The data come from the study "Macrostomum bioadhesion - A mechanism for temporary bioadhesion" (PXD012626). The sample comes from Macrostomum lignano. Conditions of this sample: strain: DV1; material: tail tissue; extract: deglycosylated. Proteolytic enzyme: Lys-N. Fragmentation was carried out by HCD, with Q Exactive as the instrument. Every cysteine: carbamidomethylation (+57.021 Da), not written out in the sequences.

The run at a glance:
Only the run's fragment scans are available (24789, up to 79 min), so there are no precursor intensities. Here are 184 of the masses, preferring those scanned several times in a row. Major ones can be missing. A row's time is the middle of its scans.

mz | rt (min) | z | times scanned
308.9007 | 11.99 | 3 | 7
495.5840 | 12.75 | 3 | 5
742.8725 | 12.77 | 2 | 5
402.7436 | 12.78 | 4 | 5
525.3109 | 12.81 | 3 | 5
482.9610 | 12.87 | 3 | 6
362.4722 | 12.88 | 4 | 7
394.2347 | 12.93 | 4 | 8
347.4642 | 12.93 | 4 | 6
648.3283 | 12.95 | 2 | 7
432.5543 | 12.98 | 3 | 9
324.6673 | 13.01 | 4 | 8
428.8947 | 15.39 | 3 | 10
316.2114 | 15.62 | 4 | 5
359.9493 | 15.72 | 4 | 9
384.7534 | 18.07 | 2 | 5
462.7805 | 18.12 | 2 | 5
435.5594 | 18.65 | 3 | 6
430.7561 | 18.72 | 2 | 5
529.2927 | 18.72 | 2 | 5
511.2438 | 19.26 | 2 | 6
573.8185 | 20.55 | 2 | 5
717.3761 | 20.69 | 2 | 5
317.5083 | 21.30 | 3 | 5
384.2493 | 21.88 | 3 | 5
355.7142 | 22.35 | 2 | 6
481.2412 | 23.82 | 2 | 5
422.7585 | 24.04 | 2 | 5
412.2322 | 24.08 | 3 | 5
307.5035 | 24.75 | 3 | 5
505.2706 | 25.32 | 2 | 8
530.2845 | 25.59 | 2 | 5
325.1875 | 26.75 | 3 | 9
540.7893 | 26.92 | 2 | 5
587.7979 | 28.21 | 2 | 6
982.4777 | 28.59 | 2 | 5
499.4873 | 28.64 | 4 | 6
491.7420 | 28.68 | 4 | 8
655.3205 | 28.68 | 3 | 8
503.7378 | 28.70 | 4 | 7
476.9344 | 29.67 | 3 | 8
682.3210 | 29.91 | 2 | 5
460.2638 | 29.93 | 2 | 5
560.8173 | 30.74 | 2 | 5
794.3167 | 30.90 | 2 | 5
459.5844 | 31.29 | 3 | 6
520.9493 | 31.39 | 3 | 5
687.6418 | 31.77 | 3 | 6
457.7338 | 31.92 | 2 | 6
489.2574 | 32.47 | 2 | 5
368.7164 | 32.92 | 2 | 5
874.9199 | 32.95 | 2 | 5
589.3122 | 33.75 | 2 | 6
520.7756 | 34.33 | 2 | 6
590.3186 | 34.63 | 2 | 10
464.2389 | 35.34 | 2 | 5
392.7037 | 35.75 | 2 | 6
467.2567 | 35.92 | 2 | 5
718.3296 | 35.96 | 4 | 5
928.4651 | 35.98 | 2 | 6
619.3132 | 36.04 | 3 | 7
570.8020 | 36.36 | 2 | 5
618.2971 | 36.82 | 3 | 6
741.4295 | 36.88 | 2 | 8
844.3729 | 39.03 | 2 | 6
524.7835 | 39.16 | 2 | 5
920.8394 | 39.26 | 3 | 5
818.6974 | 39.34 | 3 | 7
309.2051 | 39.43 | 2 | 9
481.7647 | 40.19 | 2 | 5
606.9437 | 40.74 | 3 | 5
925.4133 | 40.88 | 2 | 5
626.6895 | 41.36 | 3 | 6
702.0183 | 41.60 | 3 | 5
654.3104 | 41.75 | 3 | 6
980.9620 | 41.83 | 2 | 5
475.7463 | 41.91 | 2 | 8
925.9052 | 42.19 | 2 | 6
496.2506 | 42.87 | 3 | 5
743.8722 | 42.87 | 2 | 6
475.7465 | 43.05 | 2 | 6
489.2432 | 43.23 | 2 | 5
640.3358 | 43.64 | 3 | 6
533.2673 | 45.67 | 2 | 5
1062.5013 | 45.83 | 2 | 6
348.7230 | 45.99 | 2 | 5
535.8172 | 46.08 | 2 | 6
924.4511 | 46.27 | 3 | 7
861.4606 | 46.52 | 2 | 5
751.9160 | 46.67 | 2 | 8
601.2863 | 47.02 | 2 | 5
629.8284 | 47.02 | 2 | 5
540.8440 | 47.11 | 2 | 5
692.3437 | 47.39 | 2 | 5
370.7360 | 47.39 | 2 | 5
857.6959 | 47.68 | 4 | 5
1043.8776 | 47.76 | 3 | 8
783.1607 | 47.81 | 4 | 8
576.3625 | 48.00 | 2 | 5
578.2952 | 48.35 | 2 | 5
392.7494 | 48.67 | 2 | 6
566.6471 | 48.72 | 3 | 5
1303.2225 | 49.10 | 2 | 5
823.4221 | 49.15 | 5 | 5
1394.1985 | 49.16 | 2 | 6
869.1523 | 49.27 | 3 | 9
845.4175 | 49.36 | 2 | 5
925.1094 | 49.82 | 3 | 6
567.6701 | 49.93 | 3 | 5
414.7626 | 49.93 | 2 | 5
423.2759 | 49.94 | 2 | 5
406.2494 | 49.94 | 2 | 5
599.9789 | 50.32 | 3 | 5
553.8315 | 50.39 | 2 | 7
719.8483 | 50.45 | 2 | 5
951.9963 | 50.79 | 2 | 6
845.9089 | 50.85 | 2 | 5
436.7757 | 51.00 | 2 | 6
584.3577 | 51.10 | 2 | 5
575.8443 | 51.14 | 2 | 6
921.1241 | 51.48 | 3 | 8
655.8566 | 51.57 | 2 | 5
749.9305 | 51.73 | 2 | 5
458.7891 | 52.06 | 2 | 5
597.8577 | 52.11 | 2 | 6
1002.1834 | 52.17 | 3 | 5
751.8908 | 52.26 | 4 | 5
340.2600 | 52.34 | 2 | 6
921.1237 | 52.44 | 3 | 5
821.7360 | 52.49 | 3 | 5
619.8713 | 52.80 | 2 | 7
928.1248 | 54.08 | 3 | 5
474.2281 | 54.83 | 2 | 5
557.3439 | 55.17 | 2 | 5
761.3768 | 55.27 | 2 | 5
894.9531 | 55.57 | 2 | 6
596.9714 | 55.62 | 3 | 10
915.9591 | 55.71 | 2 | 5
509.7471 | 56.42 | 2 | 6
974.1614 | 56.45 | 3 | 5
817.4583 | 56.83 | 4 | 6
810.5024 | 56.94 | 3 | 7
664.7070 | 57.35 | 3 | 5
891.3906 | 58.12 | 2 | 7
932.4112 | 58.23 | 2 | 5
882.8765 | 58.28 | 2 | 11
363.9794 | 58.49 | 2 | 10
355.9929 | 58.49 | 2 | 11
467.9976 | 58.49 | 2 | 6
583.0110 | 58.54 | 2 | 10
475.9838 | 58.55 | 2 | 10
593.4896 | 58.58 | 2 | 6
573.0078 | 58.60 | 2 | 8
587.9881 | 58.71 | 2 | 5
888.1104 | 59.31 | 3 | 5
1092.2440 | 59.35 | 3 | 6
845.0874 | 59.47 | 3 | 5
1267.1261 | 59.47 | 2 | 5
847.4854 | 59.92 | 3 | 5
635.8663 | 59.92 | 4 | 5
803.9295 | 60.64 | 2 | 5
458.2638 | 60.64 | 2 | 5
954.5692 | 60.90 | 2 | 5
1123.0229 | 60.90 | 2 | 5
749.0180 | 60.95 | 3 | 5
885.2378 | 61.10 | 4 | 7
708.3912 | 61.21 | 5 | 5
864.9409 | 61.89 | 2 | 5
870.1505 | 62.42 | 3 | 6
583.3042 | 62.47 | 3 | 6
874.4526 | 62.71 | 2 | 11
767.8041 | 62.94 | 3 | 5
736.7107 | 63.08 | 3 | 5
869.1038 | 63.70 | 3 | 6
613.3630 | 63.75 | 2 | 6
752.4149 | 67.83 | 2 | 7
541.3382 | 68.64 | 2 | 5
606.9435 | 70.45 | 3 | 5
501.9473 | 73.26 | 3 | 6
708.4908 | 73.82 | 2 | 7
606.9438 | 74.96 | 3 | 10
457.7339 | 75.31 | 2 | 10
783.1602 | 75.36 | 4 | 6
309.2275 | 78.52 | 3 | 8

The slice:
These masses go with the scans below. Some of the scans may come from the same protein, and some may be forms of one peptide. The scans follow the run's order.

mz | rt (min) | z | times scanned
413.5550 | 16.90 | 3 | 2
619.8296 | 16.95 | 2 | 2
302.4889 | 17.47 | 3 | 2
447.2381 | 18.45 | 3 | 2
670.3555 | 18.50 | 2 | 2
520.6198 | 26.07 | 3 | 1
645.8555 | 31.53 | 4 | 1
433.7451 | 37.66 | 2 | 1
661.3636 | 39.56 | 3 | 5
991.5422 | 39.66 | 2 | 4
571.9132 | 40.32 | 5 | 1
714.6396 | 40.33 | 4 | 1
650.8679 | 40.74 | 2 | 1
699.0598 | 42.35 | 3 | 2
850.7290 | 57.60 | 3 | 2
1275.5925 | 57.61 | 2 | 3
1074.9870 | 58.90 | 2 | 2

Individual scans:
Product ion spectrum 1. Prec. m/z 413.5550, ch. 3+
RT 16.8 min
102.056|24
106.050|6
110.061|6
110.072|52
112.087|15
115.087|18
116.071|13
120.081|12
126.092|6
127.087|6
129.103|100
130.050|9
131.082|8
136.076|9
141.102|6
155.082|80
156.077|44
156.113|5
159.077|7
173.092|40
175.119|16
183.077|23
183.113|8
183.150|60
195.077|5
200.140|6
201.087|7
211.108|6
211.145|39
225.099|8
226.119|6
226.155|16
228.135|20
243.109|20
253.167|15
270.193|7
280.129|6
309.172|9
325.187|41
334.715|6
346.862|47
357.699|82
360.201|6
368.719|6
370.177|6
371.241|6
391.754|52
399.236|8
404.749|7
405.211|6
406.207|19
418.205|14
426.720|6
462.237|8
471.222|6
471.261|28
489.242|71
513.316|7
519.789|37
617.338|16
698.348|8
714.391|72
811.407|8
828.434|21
Marked peaks:
y3 +NRE: 418.205
y4 +A: 489.242
y5 +K: 617.338
y5(2+): 309.172
y6 +P: 714.391
y6(2+): 357.699
y7 +N: 828.434
y8(2+) +L: 471.261
y9(2+) +P: 519.789
y9(3+): 346.862
b2 +EA: 201.087
y1-H2O: 130.050
y7-NH3: 811.407
y7-NH3(2+): 406.207
b2-H2O: 183.077
b3-H2O: 280.129
a1: 102.056
a2: 173.092
internal PLN: 325.187
immonium R-NH3: 112.087
Rank 1: EAPLNPKANRE - firm
Source protein: Actin (BOX15_Mlig032221g1, A0A267GD08)

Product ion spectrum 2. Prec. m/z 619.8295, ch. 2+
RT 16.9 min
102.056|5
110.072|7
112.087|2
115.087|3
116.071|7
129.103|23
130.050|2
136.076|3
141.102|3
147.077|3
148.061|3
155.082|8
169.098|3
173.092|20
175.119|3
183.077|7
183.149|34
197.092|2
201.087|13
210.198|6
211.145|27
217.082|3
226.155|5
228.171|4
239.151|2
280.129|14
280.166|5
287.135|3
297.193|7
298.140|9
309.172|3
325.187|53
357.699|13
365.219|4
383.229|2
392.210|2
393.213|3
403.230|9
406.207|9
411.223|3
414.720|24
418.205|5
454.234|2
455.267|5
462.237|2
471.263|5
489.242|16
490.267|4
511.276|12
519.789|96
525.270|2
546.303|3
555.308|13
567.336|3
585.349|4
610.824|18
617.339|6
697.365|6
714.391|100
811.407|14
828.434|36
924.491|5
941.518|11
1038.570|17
Same neutral mass as scan 1, at another charge and at about the same time. Shared peaks include scan 1's y4, y5, y5(2+), y6, y6(2+), y7, y8(2+) and y9(2+).
Marked peaks:
y1 +E: 148.061
y3 +NR: 418.205
y4 +A: 489.242
y5 +K: 617.339
y5(2+): 309.172
y6 +P: 714.391
y6(2+): 357.699
y7 +N: 828.434
y7(2+): 414.720
y8 +L: 941.518
y8(2+): 471.263
y9 +P: 1038.570
y9(2+): 519.789
y10(2+) +A: 555.308
b2 +EA: 201.087
b3 +P: 298.140
b4 +L: 411.223
b5 +N: 525.270
b10(2+): 546.303
y1-H2O: 130.050
y2-NH3: 287.135
y6-NH3: 697.365
y7-NH3: 811.407
y7-NH3(2+): 406.207
y8-NH3: 924.491
y9-NH3(2+): 511.276
b2-H2O: 183.077
b3-H2O: 280.129
b4-H2O: 393.213
a1: 102.056
a2: 173.092
a4: 383.229
prec-H2O(2+): 610.824
internal AP-CO: 141.102
internal AP: 169.098
internal PL-CO: 183.149
internal PL: 211.145
internal PK: 226.155
internal PKA: 297.193
internal PLN: 325.187
internal PKANR: 567.336
immonium R-NH3: 112.087
Rank 1: EAPLNPKANRE - firm
Source protein: Actin (BOX15_Mlig032221g1, A0A267GD08)

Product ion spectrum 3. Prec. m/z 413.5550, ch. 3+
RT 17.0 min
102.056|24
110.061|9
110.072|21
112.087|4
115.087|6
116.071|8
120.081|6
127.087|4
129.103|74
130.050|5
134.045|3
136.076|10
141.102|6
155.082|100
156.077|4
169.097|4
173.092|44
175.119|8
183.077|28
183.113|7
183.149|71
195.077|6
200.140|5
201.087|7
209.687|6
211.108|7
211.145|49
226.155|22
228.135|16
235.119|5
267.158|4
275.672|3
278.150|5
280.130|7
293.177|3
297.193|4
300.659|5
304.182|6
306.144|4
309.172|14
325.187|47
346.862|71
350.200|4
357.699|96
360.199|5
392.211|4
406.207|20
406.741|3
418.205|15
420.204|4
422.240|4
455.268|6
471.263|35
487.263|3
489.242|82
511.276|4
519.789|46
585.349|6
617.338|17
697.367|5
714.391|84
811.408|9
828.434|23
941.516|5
Same precursor as scan 1 and at about the same time. Recurring here: that scan's y5, y5(2+), y6, y6(2+), y7, y8(2+), y9(2+) and y9(3+).
Marked peaks:
y3 +NRE: 418.205
y4 +A: 489.242
y5 +K: 617.338
y5(2+): 309.172
y6 +P: 714.391
y6(2+): 357.699
y7 +N: 828.434
y8 +L: 941.516
y8(2+): 471.263
y9(2+) +P: 519.789
y9(3+): 346.862
b2 +EA: 201.087
y1-H2O: 130.050
y5-NH3(2+): 300.659
y6-NH3: 697.367
y7-NH3: 811.408
y7-NH3(2+): 406.207
y9-NH3(2+): 511.276
b2-H2O: 183.077
b3-H2O: 280.130
a1: 102.056
a2: 173.092
internal AP-CO: 141.102
internal AP: 169.097
internal PL-CO: 183.149
internal KA: 200.140
internal PL: 211.145
internal PK: 226.155
internal LN: 228.135
internal PKA: 297.193
internal PLN: 325.187
internal PLNP: 422.240
immonium R-NH3: 112.087
Rank 1: EAPLNPKANRE - firm
Source protein: Actin (BOX15_Mlig032221g1, A0A267GD08)

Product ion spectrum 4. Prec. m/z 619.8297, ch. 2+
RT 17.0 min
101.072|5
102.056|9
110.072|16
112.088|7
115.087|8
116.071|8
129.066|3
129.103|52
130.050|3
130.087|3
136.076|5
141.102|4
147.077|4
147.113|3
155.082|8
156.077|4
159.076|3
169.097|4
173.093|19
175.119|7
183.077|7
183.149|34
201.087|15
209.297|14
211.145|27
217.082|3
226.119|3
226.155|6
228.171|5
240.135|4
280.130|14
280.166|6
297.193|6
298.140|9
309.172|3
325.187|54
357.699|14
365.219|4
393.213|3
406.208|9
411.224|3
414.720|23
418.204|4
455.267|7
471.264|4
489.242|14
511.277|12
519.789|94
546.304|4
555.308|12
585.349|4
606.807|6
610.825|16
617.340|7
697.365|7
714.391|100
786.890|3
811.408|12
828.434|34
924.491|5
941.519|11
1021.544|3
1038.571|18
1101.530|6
The same precursor as scan 2 and at about the same time. Recurring here: that scan's y6(2+), y7, y7(2+), y8, y8(2+), y9, y9(2+) and y10(2+).
Marked peaks:
y3 +NRE: 418.204
y4 +A: 489.242
y5 +K: 617.340
y5(2+): 309.172
y6 +P: 714.391
y6(2+): 357.699
y7 +N: 828.434
y7(2+): 414.720
y8 +L: 941.519
y8(2+): 471.264
y9 +P: 1038.571
y9(2+): 519.789
y10(2+) +A: 555.308
b2 +EA: 201.087
b3 +P: 298.140
b4 +L: 411.224
b10(2+): 546.304
y1-H2O: 130.050
y6-NH3: 697.365
y7-NH3: 811.408
y7-NH3(2+): 406.208
y8-NH3: 924.491
y9-NH3: 1021.544
y9-NH3(2+): 511.277
b2-H2O: 183.077
b3-H2O: 280.130
b4-H2O: 393.213
a1: 102.056
a2: 173.093
prec-H2O(2+): 610.825
internal AP-CO: 141.102
internal AP: 169.097
internal PL-CO: 183.149
internal PL: 211.145
internal PK: 226.155
internal PKA: 297.193
internal PLN: 325.187
immonium R-NH3: 112.088
Rank 1: EAPLNPKANRE - firm
Source protein: Actin (BOX15_Mlig032221g1, A0A267GD08)

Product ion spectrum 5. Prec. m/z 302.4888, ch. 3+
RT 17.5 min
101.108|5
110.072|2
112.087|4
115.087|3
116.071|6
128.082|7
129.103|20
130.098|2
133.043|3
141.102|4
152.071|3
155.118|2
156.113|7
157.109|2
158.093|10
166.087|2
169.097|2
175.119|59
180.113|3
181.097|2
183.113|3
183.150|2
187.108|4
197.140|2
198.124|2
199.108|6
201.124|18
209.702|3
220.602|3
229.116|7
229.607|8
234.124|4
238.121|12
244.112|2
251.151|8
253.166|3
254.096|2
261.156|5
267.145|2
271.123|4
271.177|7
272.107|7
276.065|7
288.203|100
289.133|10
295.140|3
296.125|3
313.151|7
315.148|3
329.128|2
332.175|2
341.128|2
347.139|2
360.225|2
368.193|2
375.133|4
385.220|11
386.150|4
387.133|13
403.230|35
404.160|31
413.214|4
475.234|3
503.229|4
Marked peaks:
y1 +R: 175.119
y2 +I: 288.203
y3 +D: 403.230
b2 +KC: 289.133
b3 +D: 404.160
b4 +V: 503.229
y1-H2O: 157.109
y1-NH3: 158.093
y2-NH3: 271.177
y3-H2O: 385.220
b2-H2O: 271.123
b2-NH3: 272.107
b3-H2O: 386.150
b3-NH3: 387.133
a1: 101.108
a4: 475.234
internal CD: 276.065
internal CDV: 375.133
immonium R-NH3: 112.087
immonium C(cam): 133.043
Rank 1: KCDVDIR - firm
Source protein: Actin (BOX15_Mlig032221g1, A0A267GD08)

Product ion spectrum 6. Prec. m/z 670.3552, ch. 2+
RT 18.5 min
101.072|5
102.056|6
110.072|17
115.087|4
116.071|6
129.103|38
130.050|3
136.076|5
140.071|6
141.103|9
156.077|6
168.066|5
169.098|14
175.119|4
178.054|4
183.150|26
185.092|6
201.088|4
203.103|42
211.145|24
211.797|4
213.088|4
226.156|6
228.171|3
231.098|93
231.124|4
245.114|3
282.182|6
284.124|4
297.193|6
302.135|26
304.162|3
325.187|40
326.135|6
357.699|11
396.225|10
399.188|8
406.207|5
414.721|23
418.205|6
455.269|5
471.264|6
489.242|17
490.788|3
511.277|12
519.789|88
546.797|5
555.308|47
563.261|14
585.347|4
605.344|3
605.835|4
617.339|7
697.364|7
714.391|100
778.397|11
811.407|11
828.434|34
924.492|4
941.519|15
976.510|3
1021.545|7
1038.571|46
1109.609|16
Against scan 4, this peptide measures about 101.05 Da heavier. Recurring here: that scan's y6(2+), y7, y7(2+), y8, y8(2+), y9, y9(2+) and y10(2+). Moved by the same mass: scan 4's b2 to 302.135 (b3 here), b3 to 399.188 (b4 here).
Marked peaks:
y2 +RE: 304.162
y3 +N: 418.205
y4 +A: 489.242
y5 +K: 617.339
y6 +P: 714.391
y6(2+): 357.699
y7 +N: 828.434
y7(2+): 414.721
y8 +L: 941.519
y8(2+): 471.264
y9 +P: 1038.571
y9(2+): 519.789
y10 +A: 1109.609
y10(2+): 555.308
b2 +TE: 231.098
b3 +A: 302.135
b4 +P: 399.188
y1-H2O: 130.050
y6-NH3: 697.364
y7-NH3: 811.407
y7-NH3(2+): 406.207
y8-NH3: 924.492
y9-NH3: 1021.545
y9-NH3(2+): 511.277
y10-NH3(2+): 546.797
b2-H2O: 213.088
b3-H2O: 284.124
a2: 203.103
internal AP-CO: 141.103
internal AP: 169.098
internal PL-CO: 183.150
internal EA: 201.088
internal PL: 211.145
internal PK: 226.156
internal APL: 282.182
internal PKA: 297.193
internal PLN: 325.187
internal APLN: 396.225
immonium E: 102.056
Rank 1: TEAPLNPKANRE - firm
Source protein: Actin (BOX15_Mlig032221g1, A0A267GD08)

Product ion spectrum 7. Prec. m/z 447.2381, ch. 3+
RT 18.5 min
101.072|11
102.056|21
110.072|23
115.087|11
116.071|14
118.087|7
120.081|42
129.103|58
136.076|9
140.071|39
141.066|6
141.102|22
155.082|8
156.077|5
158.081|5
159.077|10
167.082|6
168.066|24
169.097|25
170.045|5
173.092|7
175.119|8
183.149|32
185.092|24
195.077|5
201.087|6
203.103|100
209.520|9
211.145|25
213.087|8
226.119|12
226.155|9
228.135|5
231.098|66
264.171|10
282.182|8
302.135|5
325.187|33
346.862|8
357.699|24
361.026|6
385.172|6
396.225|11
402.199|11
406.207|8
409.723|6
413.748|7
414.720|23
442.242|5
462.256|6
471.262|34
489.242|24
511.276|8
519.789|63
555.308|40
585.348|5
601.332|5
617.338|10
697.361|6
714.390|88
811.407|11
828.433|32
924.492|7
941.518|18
Same neutral mass as scan 6, at another charge and at about the same time. Shared peaks include that scan's y6, y6(2+), y7, y7(2+), y8, y8(2+), y9(2+) and y10(2+).
Marked peaks:
y4: 489.242
y5 +K: 617.338
y6 +P: 714.390
y6(2+): 357.699
y7 +N: 828.433
y7(2+): 414.720
y8 +L: 941.518
y8(2+): 471.262
y9(2+) +P: 519.789
y9(3+): 346.862
y10(2+) +A: 555.308
b2 +TE: 231.098
b3 +A: 302.135
y6-NH3: 697.361
y7-NH3: 811.407
y7-NH3(2+): 406.207
y8-NH3: 924.492
y8-H2O(2+): 462.256
y9-NH3(2+): 511.276
b2-H2O: 213.087
a2: 203.103
internal AP-CO: 141.102
internal AP: 169.097
internal EA-CO: 173.092
internal PL-CO: 183.149
internal EA: 201.087
internal PL: 211.145
internal PK: 226.155
internal LN: 228.135
internal APL: 282.182
internal PLN: 325.187
internal APLN: 396.225
immonium E: 102.056
Rank 1: TEAPLNPKANRE - firm
Source protein: Actin (BOX15_Mlig032221g1, A0A267GD08)

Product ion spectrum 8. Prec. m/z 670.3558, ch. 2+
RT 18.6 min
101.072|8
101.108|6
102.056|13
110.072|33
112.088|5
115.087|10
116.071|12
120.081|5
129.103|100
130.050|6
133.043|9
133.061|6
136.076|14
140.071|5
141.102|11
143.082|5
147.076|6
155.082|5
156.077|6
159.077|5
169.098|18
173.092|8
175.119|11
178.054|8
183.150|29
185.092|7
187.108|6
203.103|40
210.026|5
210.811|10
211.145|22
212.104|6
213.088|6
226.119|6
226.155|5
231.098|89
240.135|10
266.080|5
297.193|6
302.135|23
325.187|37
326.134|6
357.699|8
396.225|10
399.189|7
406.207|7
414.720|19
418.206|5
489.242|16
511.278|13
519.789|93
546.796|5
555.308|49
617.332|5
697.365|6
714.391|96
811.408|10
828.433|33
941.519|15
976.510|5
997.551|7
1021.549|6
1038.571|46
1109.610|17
The same precursor as scan 6 and at about the same time. Recurring here: scan 6's y6(2+), y7, y7(2+), y8, y9, y9(2+), y10 and y10(2+).
Marked peaks:
y3 +NRE: 418.206
y4 +A: 489.242
y5 +K: 617.332
y6 +P: 714.391
y6(2+): 357.699
y7 +N: 828.433
y7(2+): 414.720
y8 +L: 941.519
y9 +P: 1038.571
y9(2+): 519.789
y10 +A: 1109.610
y10(2+): 555.308
b2 +TE: 231.098
b3 +A: 302.135
b4 +P: 399.189
y1-H2O: 130.050
y6-NH3: 697.365
y7-NH3: 811.408
y7-NH3(2+): 406.207
y9-NH3: 1021.549
y9-NH3(2+): 511.278
y10-NH3(2+): 546.796
b2-H2O: 213.088
a2: 203.103
internal AP-CO: 141.102
internal AP: 169.098
internal PL-CO: 183.150
internal PL: 211.145
internal NP: 212.104
internal PK: 226.155
internal PKA: 297.193
internal PLN: 325.187
internal APLN: 396.225
immonium K: 101.108
immonium E: 102.056
immonium R-NH3: 112.088
Rank 1: TEAPLNPKANRE - firm
Source protein: Actin (BOX15_Mlig032221g1, A0A267GD08)

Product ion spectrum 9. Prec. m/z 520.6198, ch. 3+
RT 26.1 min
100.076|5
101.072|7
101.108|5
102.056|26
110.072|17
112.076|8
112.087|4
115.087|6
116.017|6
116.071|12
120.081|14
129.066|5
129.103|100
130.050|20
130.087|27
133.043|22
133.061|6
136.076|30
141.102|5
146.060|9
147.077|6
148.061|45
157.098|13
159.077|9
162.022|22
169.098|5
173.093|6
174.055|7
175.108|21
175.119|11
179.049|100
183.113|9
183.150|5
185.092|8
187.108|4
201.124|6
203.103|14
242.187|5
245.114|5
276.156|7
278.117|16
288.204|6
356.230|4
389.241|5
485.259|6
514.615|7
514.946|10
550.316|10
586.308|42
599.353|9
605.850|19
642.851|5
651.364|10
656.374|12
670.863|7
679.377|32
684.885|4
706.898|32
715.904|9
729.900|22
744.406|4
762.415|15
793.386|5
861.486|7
Marked peaks:
y1 +E: 148.061
y2 +K: 276.156
y3 +I: 389.241
y11(2+): 679.377
y12(2+) +T: 729.900
b2 +TT: 203.103
b10(2+): 586.308
b11(2+) +I: 642.851
b12(2+) +K: 706.898
y1-H2O: 130.050
y11-NH3(2+): 670.863
b2-H2O: 185.092
a2: 175.108
prec-H2O(3+): 514.615
prec-NH3(3+): 514.946
immonium K: 101.108
immonium E: 102.056
immonium R-NH3: 112.087
Rank 1: TTAEREIVRDIKE - good
Source protein: Actin (BOX15_Mlig032221g1, A0A267GD08)

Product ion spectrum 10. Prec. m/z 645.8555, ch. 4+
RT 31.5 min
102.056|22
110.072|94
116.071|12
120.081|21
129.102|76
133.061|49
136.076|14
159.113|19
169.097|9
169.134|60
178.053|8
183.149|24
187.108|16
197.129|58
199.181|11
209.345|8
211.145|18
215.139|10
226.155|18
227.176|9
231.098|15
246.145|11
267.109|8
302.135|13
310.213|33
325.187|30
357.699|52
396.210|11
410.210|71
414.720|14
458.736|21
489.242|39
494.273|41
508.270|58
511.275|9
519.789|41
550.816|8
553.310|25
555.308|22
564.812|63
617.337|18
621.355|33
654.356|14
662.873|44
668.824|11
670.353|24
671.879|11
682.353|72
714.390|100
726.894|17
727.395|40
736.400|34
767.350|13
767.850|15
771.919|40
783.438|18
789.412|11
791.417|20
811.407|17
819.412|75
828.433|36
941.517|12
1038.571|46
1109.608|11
Relative to scan 8, the neutral mass is about 1240.70 Da heavier. The peaks in common include that scan's y6(2+), y7, y7(2+), y8, y9, y9(2+), y10 and y10(2+).
Marked peaks:
y4: 489.242
y5 +K: 617.337
y6 +P: 714.390
y6(2+): 357.699
y7 +N: 828.433
y7(2+): 414.720
y8 +L: 941.517
y9 +P: 1038.571
y9(2+): 519.789
y10 +A: 1109.608
y10(2+): 555.308
y12(2+) +TE: 670.353
y13(2+) +L: 726.894
y14(2+) +L: 783.438
b5: 553.310
b6 +E: 682.353
b7 +H: 819.412
b7(2+): 410.210
b8(2+) +P: 458.736
b9(2+) +V: 508.270
b10(2+) +L: 564.812
b11(2+) +L: 621.355
b12(2+) +T: 671.879
b13(2+) +E: 736.400
b14(2+) +A: 771.919
y7-NH3: 811.407
y9-NH3(2+): 511.275
b2-NH3(2+): 120.081
b12-H2O(2+): 662.873
b13-H2O(2+): 727.395
a6: 654.356
a7: 791.417
internal AP: 169.097
internal PV-CO: 169.134
internal PL-CO: 183.149
internal PV: 197.129
internal LL-CO: 199.181
internal PL: 211.145
internal LT: 215.139
internal PK: 226.155
internal LL: 227.176
internal TE: 231.098
internal EH: 267.109
internal TEA: 302.135
internal PVL: 310.213
internal PLN: 325.187
immonium E: 102.056
immonium H: 110.072
Rank 1: RVAPEEHPVLLTEAPLNPKANRE - firm
Source protein: Actin (BOX15_Mlig032221g1, A0A267GD08)

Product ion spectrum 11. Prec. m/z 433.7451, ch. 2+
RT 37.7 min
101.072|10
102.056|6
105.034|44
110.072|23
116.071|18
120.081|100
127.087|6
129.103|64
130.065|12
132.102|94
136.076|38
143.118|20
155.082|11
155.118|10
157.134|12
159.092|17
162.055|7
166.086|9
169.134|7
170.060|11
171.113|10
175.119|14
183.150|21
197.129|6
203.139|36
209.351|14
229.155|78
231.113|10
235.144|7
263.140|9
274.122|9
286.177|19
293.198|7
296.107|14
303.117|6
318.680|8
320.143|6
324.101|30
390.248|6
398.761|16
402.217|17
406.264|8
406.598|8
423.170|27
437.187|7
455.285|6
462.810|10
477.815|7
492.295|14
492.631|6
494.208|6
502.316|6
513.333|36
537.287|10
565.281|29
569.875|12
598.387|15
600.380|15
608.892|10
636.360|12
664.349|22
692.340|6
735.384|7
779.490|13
Marked peaks:
y1 +L: 132.102
y2 +A: 203.139
b3 +KLC: 402.217
b4 +Y: 565.281
b5 +V: 664.349
b6 +A: 735.384
a4: 537.287
internal CYV: 423.170
internal LCY: 437.187
internal CYVA: 494.208
immonium Y: 136.076
Rank 1: KLCYVAL - good
Source protein: Actin (BOX15_Mlig032221g1, A0A267GD08)

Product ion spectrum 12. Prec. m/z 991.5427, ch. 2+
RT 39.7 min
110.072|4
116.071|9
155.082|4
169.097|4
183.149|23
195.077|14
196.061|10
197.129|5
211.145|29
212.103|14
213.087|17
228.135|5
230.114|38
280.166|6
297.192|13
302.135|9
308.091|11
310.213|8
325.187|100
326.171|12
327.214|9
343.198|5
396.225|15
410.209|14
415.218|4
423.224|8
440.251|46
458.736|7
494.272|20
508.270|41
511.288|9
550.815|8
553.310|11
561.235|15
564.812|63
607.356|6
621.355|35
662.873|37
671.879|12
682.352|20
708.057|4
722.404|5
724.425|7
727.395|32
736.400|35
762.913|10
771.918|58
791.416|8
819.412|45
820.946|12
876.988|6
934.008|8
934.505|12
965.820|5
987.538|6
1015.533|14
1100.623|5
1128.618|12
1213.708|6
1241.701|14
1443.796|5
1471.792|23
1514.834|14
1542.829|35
Relative to scan 10, the neutral mass is about 598.32 Da lighter. The peaks in common include that scan's b6, b7, b9(2+), b10(2+), b11(2+), b12(2+), b13(2+) and b14(2+). Shifted by that mass: that scan's y6 to 116.071 (y1 here), y7 to 230.114 (y2 here), y8 to 343.198 (y3 here), y9 to 440.251 (y4 here), y10 to 511.288 (y5 here).
Marked peaks:
y1 +P: 116.071
y2 +N: 230.114
y3 +L: 343.198
y4 +P: 440.251
y5 +A: 511.288
b3 +RVA: 327.214
b5 +PE: 553.310
b6 +E: 682.352
b7 +H: 819.412
b9 +PV: 1015.533
b9(2+): 508.270
b10 +L: 1128.618
b10(2+): 564.812
b11 +L: 1241.701
b11(2+): 621.355
b12(2+) +T: 671.879
b13 +E: 1471.792
b13(2+): 736.400
b14 +A: 1542.829
b14(2+): 771.918
b16(2+) +PL: 876.988
b17(2+) +N: 934.008
y2-H2O: 212.103
y2-NH3: 213.087
y3-H2O: 325.187
y3-NH3: 326.171
y4-NH3: 423.224
b12-H2O(2+): 662.873
b13-H2O(2+): 727.395
b14-H2O(2+): 762.913
a7: 791.416
a9: 987.538
a10: 1100.623
a11: 1213.708
a13: 1443.796
a14: 1514.834
internal AP: 169.097
internal PL-CO: 183.149
internal PV: 197.129
internal PL: 211.145
internal LN: 228.135
internal TEA: 302.135
internal PVL: 310.213
internal APLN: 396.225
internal LTEA: 415.218
immonium H: 110.072
b17(2+) isotope: 934.505
Rank 1: RVAPEEHPVLLTEAPLNP - firm
Source protein: Actin (BOX15_Mlig032221g1, A0A267GD08)

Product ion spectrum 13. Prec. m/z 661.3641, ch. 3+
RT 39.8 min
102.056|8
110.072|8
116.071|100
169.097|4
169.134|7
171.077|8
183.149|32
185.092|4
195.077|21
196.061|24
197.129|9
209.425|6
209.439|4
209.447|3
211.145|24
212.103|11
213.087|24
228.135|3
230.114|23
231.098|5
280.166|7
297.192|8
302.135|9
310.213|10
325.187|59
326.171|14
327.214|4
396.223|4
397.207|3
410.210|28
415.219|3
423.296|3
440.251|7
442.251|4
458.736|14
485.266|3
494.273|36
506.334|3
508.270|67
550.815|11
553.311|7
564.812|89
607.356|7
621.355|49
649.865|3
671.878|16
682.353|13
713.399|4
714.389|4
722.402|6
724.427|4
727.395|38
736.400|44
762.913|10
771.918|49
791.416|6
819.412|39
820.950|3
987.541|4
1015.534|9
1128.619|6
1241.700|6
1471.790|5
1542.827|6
Same neutral mass as scan 12, in a different charge state and at about the same time. Shared peaks include scan 12's b12(2+), b13, b13(2+), b14, b14(2+), y1, y2 and y4.
Marked peaks:
y1 +P: 116.071
y2 +N: 230.114
y4 +PL: 440.251
b3 +RVA: 327.214
b5 +PE: 553.311
b6 +E: 682.353
b7 +H: 819.412
b7(2+): 410.210
b8(2+) +P: 458.736
b9 +V: 1015.534
b9(2+): 508.270
b10 +L: 1128.619
b10(2+): 564.812
b11 +L: 1241.700
b11(2+): 621.355
b12(2+) +T: 671.878
b13 +E: 1471.790
b13(2+): 736.400
b14 +A: 1542.827
b14(2+): 771.918
y2-H2O: 212.103
y2-NH3: 213.087
y3-H2O: 325.187
y3-NH3: 326.171
b13-H2O(2+): 727.395
b14-H2O(2+): 762.913
a7: 791.416
a9: 987.541
internal AP: 169.097
internal PV-CO: 169.134
internal PL-CO: 183.149
internal PV: 197.129
internal PL: 211.145
internal LN: 228.135
internal TE: 231.098
internal TEA: 302.135
internal PVL: 310.213
internal APLN: 396.223
internal VAPE: 397.207
internal LTEA: 415.219
internal PVLL: 423.296
immonium E: 102.056
immonium H: 110.072
Rank 1: RVAPEEHPVLLTEAPLNP - firm
Source protein: Actin (BOX15_Mlig032221g1, A0A267GD08)

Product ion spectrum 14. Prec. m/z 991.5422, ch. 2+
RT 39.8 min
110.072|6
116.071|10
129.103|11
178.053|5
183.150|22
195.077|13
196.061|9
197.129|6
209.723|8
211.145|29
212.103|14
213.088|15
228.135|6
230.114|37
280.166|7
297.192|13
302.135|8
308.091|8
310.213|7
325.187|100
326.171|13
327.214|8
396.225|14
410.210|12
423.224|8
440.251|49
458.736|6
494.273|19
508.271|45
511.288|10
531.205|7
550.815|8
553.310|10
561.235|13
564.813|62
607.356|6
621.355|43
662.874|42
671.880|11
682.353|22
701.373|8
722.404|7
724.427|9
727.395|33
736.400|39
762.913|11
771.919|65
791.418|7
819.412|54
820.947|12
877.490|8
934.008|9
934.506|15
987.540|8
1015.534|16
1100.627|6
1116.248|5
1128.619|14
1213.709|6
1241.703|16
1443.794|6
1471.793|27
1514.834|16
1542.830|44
Same neutral mass as scan 13, at another charge and at about the same time. Shared peaks include that scan's b12(2+), b13, b13(2+), b14, b14(2+), y1, y2 and y4.
Marked peaks:
y1 +P: 116.071
y2 +N: 230.114
y4 +PL: 440.251
y5 +A: 511.288
b3 +RVA: 327.214
b5 +PE: 553.310
b6 +E: 682.353
b7 +H: 819.412
b9 +PV: 1015.534
b9(2+): 508.271
b10 +L: 1128.619
b10(2+): 564.813
b11 +L: 1241.703
b11(2+): 621.355
b12(2+) +T: 671.880
b13 +E: 1471.793
b13(2+): 736.400
b14 +A: 1542.830
b14(2+): 771.919
b17(2+) +PLN: 934.008
y2-H2O: 212.103
y2-NH3: 213.088
y3-H2O: 325.187
y3-NH3: 326.171
y4-NH3: 423.224
b12-H2O(2+): 662.874
b13-H2O(2+): 727.395
b14-H2O(2+): 762.913
a7: 791.418
a9: 987.540
a10: 1100.627
a11: 1213.709
a13: 1443.794
a14: 1514.834
internal PL-CO: 183.150
internal PV: 197.129
internal PL: 211.145
internal LN: 228.135
internal TEA: 302.135
internal PVL: 310.213
internal APLN: 396.225
immonium H: 110.072
b17(2+) isotope: 934.506
Rank 1: RVAPEEHPVLLTEAPLNP - firm
Source protein: Actin (BOX15_Mlig032221g1, A0A267GD08)

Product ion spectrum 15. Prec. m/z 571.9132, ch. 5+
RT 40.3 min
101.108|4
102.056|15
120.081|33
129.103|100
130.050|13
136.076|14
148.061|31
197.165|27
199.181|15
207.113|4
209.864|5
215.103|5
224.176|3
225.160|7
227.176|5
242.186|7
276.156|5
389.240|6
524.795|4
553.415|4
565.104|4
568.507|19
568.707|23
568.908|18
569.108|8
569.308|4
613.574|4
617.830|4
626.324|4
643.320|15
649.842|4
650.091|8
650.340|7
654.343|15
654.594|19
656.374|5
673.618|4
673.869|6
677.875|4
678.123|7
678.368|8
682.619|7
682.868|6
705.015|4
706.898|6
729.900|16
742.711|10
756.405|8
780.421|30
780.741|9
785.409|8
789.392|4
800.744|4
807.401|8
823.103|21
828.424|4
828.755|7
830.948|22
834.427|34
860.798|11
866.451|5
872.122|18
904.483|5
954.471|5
Relative to scan 9, the neutral mass is about 1295.69 Da heavier. Recurring here: that scan's y1, y2, y3 and y12(2+).
Marked peaks:
y1 +E: 148.061
y2 +K: 276.156
y3 +I: 389.240
y12(2+): 729.900
y13(2+) +T: 780.421
y14(2+) +T: 830.948
y15(2+) +F: 904.483
y20(3+): 800.744
y21(3+) +T: 834.427
y22(3+) +L: 872.122
b2 +KI: 242.186
b9(2+): 524.795
b21(3+): 823.103
b22(3+) +I: 860.798
y1-H2O: 130.050
b2-H2O: 224.176
b2-NH3: 225.160
a1: 101.108
prec-NH3(5+): 568.507
internal IL-CO: 199.181
internal IL: 227.176
immonium E: 102.056
immonium F: 120.081
immonium Y: 136.076
prec-NH3(5+) isotope: 568.707
prec-NH3(5+) 2nd isotope: 568.908
prec-NH3(5+) 3rd isotope: 569.108
Rank 1: KILTERGYSFTTTAEREIVRDIKE - good
Source protein: Actin (BOX15_Mlig032221g1, A0A267GD08)

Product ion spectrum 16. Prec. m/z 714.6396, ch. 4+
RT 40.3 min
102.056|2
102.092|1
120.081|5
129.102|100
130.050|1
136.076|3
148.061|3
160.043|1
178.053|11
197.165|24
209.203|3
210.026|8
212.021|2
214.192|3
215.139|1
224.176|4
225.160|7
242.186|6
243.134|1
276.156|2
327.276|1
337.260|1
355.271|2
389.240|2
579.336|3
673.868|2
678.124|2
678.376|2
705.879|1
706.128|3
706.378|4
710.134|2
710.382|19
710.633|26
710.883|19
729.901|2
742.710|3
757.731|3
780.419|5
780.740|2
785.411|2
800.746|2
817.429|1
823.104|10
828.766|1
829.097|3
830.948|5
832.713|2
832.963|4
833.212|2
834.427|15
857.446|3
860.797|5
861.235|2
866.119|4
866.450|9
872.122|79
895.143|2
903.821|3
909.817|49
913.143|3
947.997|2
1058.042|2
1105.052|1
The same neutral mass as scan 15, in a different charge state and at about the same time. Recurring here: that scan's y2, y3, y12(2+), y13(2+), y14(2+), y20(3+), y21(3+) and y22(3+).
Marked peaks:
y1 +E: 148.061
y2 +K: 276.156
y3 +I: 389.240
y9(2+): 579.336
y12(2+) +TAE: 729.901
y13(2+) +T: 780.419
y14(2+) +T: 830.948
y16(2+) +SF: 947.997
y18(2+) +GY: 1058.042
y19(3+) +R: 757.731
y20(3+) +E: 800.746
y21(3+) +T: 834.427
y22(3+) +L: 872.122
y23(3+) +I: 909.817
b2 +KI: 242.186
b3 +L: 355.271
b14(2+): 785.411
b21(3+): 823.104
b22(3+) +I: 860.797
y1-H2O: 130.050
b2-H2O: 224.176
b2-NH3: 225.160
b3-H2O: 337.260
a2: 214.192
a3: 327.276
prec-H2O(4+): 710.134
prec-NH3(4+): 710.382
internal LT: 215.139
internal EI: 243.134
immonium E: 102.056
immonium F: 120.081
immonium Y: 136.076
prec-NH3(4+) isotope: 710.633
prec-NH3(4+) 2nd isotope: 710.883
Rank 1: KILTERGYSFTTTAEREIVRDIKE - firm
Source protein: Actin (BOX15_Mlig032221g1, A0A267GD08)

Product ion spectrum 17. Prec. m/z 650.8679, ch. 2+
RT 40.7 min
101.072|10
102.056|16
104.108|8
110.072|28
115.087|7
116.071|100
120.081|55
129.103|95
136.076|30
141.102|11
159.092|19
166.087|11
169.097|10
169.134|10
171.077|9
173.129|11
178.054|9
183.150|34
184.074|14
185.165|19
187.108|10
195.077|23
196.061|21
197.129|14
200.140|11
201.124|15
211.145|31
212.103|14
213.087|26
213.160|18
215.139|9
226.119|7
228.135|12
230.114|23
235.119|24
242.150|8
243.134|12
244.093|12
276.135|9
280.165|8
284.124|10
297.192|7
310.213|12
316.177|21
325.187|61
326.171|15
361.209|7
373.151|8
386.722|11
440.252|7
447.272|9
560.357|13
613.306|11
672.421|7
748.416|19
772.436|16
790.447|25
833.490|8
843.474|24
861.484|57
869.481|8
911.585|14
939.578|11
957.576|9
Against scan 14, the neutral mass is about 681.35 Da lighter. The peaks in common include that scan's y1, y2 and y4. Moved by the same mass: scan 14's b10 to 447.272 (b4 here), b11 to 560.357 (b5 here), b13 to 790.447 (b7 here), b14 to 861.484 (b8 here).
Marked peaks:
y1 +P: 116.071
y2 +N: 230.114
y4 +PL: 440.252
b2 +HP: 235.119
b4 +VL: 447.272
b5 +L: 560.357
b7 +TE: 790.447
b8 +A: 861.484
y2-H2O: 212.103
y2-NH3: 213.087
y3-H2O: 325.187
y3-NH3: 326.171
b3-H2O: 316.177
b7-H2O: 772.436
b7-H2O(2+): 386.722
b8-H2O: 843.474
a8: 833.490
internal PVL: 310.213
immonium E: 102.056
immonium H: 110.072
Rank 1: HPVLLTEAPLNP - firm
Source protein: Actin (BOX15_Mlig032221g1, A0A267GD08)

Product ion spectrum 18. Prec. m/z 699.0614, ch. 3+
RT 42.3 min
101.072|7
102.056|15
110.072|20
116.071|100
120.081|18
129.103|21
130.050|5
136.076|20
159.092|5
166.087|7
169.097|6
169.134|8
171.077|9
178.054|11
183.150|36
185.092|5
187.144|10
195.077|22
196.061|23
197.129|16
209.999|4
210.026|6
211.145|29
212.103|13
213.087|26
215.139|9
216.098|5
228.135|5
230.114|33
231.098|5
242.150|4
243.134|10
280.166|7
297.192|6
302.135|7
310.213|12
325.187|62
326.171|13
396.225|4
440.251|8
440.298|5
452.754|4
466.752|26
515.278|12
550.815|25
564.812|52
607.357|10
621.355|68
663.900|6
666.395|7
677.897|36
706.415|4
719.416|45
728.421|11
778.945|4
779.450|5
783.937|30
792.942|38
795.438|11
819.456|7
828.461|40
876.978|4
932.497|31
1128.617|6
Against scan 12, the neutral mass is about 113.09 Da heavier. Recurring here: that scan's y1, y2 and y4. Shifted by that mass: scan 12's b3 to 440.298 (b4 here), b5 to 666.395 (b6 here), b6 to 795.438 (b7 here), b7 to 932.497 (b8 here), b9 to 1128.617 (b10 here).
Marked peaks:
y1 +P: 116.071
y2 +N: 230.114
y4 +PL: 440.251
b4: 440.298
b6 +PE: 666.395
b7 +E: 795.438
b8 +H: 932.497
b8(2+): 466.752
b9(2+) +P: 515.278
b10 +V: 1128.617
b10(2+): 564.812
b11(2+) +L: 621.355
b12(2+) +L: 677.897
b13(2+) +T: 728.421
b14(2+) +E: 792.942
b15(2+) +A: 828.461
y2-H2O: 212.103
y2-NH3: 213.087
y3-NH3: 326.171
b6-NH3(2+): 325.187
b13-H2O(2+): 719.416
b14-H2O(2+): 783.937
b15-H2O(2+): 819.456
internal AP: 169.097
internal PV-CO: 169.134
internal PL-CO: 183.150
internal LT-CO: 187.144
internal PV: 197.129
internal PL: 211.145
internal LT: 215.139
internal LN: 228.135
internal TE: 231.098
internal TEA: 302.135
internal PVL: 310.213
internal APLN: 396.225
immonium E: 102.056
immonium H: 110.072
Rank 1: LRVAPEEHPVLLTEAPLNP - firm
Source protein: Actin (BOX15_Mlig032221g1, A0A267GD08)

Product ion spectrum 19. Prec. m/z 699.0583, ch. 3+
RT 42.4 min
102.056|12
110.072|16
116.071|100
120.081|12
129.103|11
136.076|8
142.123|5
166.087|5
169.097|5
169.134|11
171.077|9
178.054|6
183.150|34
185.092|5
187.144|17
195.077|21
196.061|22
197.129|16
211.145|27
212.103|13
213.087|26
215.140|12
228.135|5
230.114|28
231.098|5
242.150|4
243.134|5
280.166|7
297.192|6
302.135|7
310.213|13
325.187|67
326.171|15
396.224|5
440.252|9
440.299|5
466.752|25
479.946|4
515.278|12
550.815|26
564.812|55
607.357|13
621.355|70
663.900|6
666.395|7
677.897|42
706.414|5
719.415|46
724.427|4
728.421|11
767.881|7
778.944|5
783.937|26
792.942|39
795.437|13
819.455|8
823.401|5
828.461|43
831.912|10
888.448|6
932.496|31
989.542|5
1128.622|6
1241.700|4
Same precursor as scan 18 and at about the same time. The peaks in common include that scan's b11(2+), b12(2+), b13(2+), b14(2+), b15(2+), y1, y2 and y4.
Marked peaks:
y1 +P: 116.071
y2 +N: 230.114
y4 +PL: 440.252
b4: 440.299
b6 +PE: 666.395
b7 +E: 795.437
b8 +H: 932.496
b8(2+): 466.752
b9(2+) +P: 515.278
b10 +V: 1128.622
b10(2+): 564.812
b11 +L: 1241.700
b11(2+): 621.355
b12(2+) +L: 677.897
b13(2+) +T: 728.421
b14(2+) +E: 792.942
b15(2+) +A: 828.461
y2-H2O: 212.103
y2-NH3: 213.087
y3-NH3: 326.171
b6-NH3(2+): 325.187
b13-H2O(2+): 719.415
b14-H2O(2+): 783.937
b15-H2O(2+): 819.455
internal AP: 169.097
internal PV-CO: 169.134
internal PL-CO: 183.150
internal LT-CO: 187.144
internal PV: 197.129
internal PL: 211.145
internal LT: 215.140
internal LN: 228.135
internal TE: 231.098
internal TEA: 302.135
internal PVL: 310.213
internal APLN: 396.224
immonium E: 102.056
immonium H: 110.072
Rank 1: LRVAPEEHPVLLTEAPLNP - firm
Source protein: Actin (BOX15_Mlig032221g1, A0A267GD08)

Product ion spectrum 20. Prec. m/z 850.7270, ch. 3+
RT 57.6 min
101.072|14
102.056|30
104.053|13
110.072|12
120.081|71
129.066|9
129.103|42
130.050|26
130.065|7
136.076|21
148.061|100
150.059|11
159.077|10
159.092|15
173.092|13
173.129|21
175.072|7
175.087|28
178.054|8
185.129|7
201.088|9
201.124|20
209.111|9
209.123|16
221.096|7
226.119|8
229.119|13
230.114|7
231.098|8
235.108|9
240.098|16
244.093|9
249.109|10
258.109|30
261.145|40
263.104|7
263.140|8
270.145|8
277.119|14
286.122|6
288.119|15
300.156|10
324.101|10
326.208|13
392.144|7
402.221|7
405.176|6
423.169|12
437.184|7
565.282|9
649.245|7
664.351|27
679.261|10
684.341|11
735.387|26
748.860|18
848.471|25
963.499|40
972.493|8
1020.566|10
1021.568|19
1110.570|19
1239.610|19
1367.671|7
Relative to scan 11, this peptide measures about 1683.68 Da heavier. Recurring here: that scan's b3, b4, b5 and b6.
Marked peaks:
y1 +E: 148.061
y2 +L: 261.145
b3 +KLC: 402.221
b4 +Y: 565.282
b5 +V: 664.351
b6 +A: 735.387
b7 +L: 848.471
b8 +D: 963.499
b9 +F: 1110.570
b10 +E: 1239.610
b11 +Q: 1367.671
b11(2+): 684.341
b12(2+) +E: 748.860
y1-H2O: 130.050
internal AS: 159.077
internal AT: 173.092
internal SL-CO: 173.129
internal SS: 175.072
internal AL: 185.129
internal SL: 201.124
internal LD: 229.119
internal AAS: 230.114
internal DF-CO: 235.108
internal EQ-H2O: 240.098
internal EQ: 258.109
internal DF: 263.104
internal YV: 263.140
internal FE: 277.119
internal ALD: 300.156
internal CY: 324.101
internal DFE: 392.144
internal FEQ: 405.176
internal CYV: 423.169
internal LCY: 437.184
immonium Q: 101.072
immonium E: 102.056
immonium M: 104.053
immonium F: 120.081
immonium Y: 136.076
Rank 1: KLCYVALDFEQEMATAASSSSLE - good
Source protein: Actin (BOX15_Mlig032221g1, A0A267GD08)

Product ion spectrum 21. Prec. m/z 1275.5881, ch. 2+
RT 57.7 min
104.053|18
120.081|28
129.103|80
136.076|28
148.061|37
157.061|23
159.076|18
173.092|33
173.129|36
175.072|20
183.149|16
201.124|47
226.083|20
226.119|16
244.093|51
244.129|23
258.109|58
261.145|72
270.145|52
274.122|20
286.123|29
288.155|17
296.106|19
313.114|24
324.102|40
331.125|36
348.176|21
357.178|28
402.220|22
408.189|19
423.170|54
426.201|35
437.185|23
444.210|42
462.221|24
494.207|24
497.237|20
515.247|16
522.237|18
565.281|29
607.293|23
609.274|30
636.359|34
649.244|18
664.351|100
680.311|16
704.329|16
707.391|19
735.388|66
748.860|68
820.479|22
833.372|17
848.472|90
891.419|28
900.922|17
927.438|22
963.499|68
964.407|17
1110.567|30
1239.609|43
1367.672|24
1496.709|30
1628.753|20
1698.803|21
The same neutral mass as scan 20, at another charge and at about the same time. Recurring here: scan 20's b7, b8, b9, b10, b11, b12(2+), y1 and y2.
Marked peaks:
y1 +E: 148.061
y2 +L: 261.145
y3 +S: 348.176
y5 +SS: 522.237
y6 +S: 609.274
y7 +A: 680.311
b3 +KLC: 402.220
b4 +Y: 565.281
b5 +V: 664.351
b6 +A: 735.388
b7 +L: 848.472
b8 +D: 963.499
b9 +F: 1110.567
b10 +E: 1239.609
b11 +Q: 1367.672
b12 +E: 1496.709
b12(2+): 748.860
b14 +MA: 1698.803
b15-H2O(2+): 891.419
a5: 636.359
a6: 707.391
a7: 820.479
internal SS-H2O: 157.061
internal AS: 159.076
internal AT: 173.092
internal SL-CO: 173.129
internal SS: 175.072
internal SL: 201.124
internal ATA-H2O: 226.119
internal ATA: 244.129
internal EQ: 258.109
internal SSL-H2O: 270.145
internal LC: 274.122
internal SSL: 288.155
internal CY-CO: 296.106
internal CY: 324.102
internal CYV: 423.170
internal LCY: 437.185
internal CYVA: 494.207
immonium M: 104.053
immonium F: 120.081
immonium Y: 136.076
Rank 1: KLCYVALDFEQEMATAASSSSLE - firm
Source protein: Actin (BOX15_Mlig032221g1, A0A267GD08)

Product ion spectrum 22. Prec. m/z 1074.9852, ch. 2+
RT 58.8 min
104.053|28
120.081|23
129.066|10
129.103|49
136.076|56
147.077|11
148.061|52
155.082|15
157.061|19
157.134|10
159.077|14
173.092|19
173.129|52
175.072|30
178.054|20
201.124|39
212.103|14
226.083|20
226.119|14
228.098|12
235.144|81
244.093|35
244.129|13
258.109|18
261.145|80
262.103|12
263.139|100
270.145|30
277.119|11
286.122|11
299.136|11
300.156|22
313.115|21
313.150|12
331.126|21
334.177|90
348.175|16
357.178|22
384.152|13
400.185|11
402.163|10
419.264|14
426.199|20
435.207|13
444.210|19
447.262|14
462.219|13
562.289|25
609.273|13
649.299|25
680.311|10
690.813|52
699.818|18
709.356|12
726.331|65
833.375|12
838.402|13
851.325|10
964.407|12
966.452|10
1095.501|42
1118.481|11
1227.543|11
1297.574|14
Compared with scan 20, this peptide measures about 401.20 Da lighter. Recurring here: scan 20's y1 and y2. Moved by the same mass: scan 20's b5 to 263.139 (b2 here), b6 to 334.177 (b3 here), b7 to 447.262 (b4 here), b8 to 562.289 (b5 here), b9 to 709.356 (b6 here).
Marked peaks:
y1 +E: 148.061
y2 +L: 261.145
y3 +S: 348.175
y4 +S: 435.207
y6 +SS: 609.273
y7 +A: 680.311
b2 +YV: 263.139
b3 +A: 334.177
b4 +L: 447.262
b5 +D: 562.289
b6 +F: 709.356
b7 +E: 838.402
b8 +Q: 966.452
b9 +E: 1095.501
b11 +MA: 1297.574
a2: 235.144
a4: 419.264
internal SS-CO: 147.077
internal AT-H2O: 155.082
internal SS-H2O: 157.061
internal AS: 159.077
internal AT: 173.092
internal SL-CO: 173.129
internal SS: 175.072
internal SL: 201.124
internal ATA-H2O: 226.119
internal SSS-H2O: 244.093
internal ATA: 244.129
internal EQ: 258.109
internal SSS: 262.103
internal FE: 277.119
internal ALD: 300.156
immonium M: 104.053
immonium F: 120.081
immonium Y: 136.076
Rank 1: YVALDFEQEMATAASSSSLE - firm
Source protein: Actin (BOX15_Mlig032221g1, A0A267GD08)

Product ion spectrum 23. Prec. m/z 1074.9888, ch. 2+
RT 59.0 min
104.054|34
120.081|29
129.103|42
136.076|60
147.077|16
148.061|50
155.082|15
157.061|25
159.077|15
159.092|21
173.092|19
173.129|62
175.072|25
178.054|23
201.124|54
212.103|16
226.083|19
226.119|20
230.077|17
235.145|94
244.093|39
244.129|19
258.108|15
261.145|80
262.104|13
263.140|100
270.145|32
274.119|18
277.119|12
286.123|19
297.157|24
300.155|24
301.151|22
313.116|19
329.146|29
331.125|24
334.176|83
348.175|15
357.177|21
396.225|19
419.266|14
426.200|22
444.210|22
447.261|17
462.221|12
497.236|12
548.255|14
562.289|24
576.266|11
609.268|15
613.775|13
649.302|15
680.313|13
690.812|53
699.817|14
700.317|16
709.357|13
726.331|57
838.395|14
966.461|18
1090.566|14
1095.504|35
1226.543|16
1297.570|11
Same precursor as scan 22 and at about the same time. Shared peaks include that scan's b8, b9, b11, y1, y2, y3, y6 and y7.
Marked peaks:
y1 +E: 148.061
y2 +L: 261.145
y3 +S: 348.175
y6 +SSS: 609.268
y7 +A: 680.313
b2 +YV: 263.140
b3 +A: 334.176
b4 +L: 447.261
b5 +D: 562.289
b6 +F: 709.357
b7 +E: 838.395
b8 +Q: 966.461
b9 +E: 1095.504
b10 +M: 1226.543
b11 +A: 1297.570
a2: 235.145
a4: 419.266
internal SS-CO: 147.077
internal AT-H2O: 155.082
internal SS-H2O: 157.061
internal AS: 159.077
internal AT: 173.092
internal SL-CO: 173.129
internal SS: 175.072
internal SL: 201.124
internal ATA-H2O: 226.119
internal SSS-H2O: 244.093
internal ATA: 244.129
internal EQ: 258.108
internal SSS: 262.104
internal FE: 277.119
internal ALD: 300.155
immonium M: 104.054
immonium F: 120.081
immonium Y: 136.076
Rank 1: YVALDFEQEMATAASSSSLE - firm
Source protein: Actin (BOX15_Mlig032221g1, A0A267GD08)

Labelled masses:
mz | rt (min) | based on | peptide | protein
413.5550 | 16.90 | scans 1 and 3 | EAPLNPKANRE | Actin (A0A267GD08)
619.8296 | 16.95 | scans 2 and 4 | EAPLNPKANRE | Actin (A0A267GD08)
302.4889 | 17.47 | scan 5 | KCDVDIR | Actin (A0A267GD08)
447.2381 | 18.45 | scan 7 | TEAPLNPKANRE | Actin (A0A267GD08)
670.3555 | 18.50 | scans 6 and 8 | TEAPLNPKANRE | Actin (A0A267GD08)
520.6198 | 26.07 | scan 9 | TTAEREIVRDIKE | Actin (A0A267GD08)
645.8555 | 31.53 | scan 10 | RVAPEEHPVLLTEAPLNPKANRE | Actin (A0A267GD08)
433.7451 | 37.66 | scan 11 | KLCYVAL | Actin (A0A267GD08)
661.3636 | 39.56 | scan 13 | RVAPEEHPVLLTEAPLNP | Actin (A0A267GD08)
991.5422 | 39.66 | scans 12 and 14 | RVAPEEHPVLLTEAPLNP | Actin (A0A267GD08)
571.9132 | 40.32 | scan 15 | KILTERGYSFTTTAEREIVRDIKE | Actin (A0A267GD08)
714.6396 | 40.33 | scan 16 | KILTERGYSFTTTAEREIVRDIKE | Actin (A0A267GD08)
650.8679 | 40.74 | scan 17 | HPVLLTEAPLNP | Actin (A0A267GD08)
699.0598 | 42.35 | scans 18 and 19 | LRVAPEEHPVLLTEAPLNP | Actin (A0A267GD08)
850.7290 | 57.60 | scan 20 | KLCYVALDFEQEMATAASSSSLE | Actin (A0A267GD08)
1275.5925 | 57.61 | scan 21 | KLCYVALDFEQEMATAASSSSLE | Actin (A0A267GD08)
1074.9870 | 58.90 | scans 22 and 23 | YVALDFEQEMATAASSSSLE | Actin (A0A267GD08)

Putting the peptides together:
- Scans 1, 2, 3, 4, 5, 6, 7, 8, 9, 10, 11, 12, 13, 14, 15, 16, 17, 18, 19, 20, 21, 22 and 23: 12 peptides of Actin (BOX15_Mlig032221g1, A0A267GD08). These scans cover residues 125-148, 222-268 and 315-321 of its 406 residues.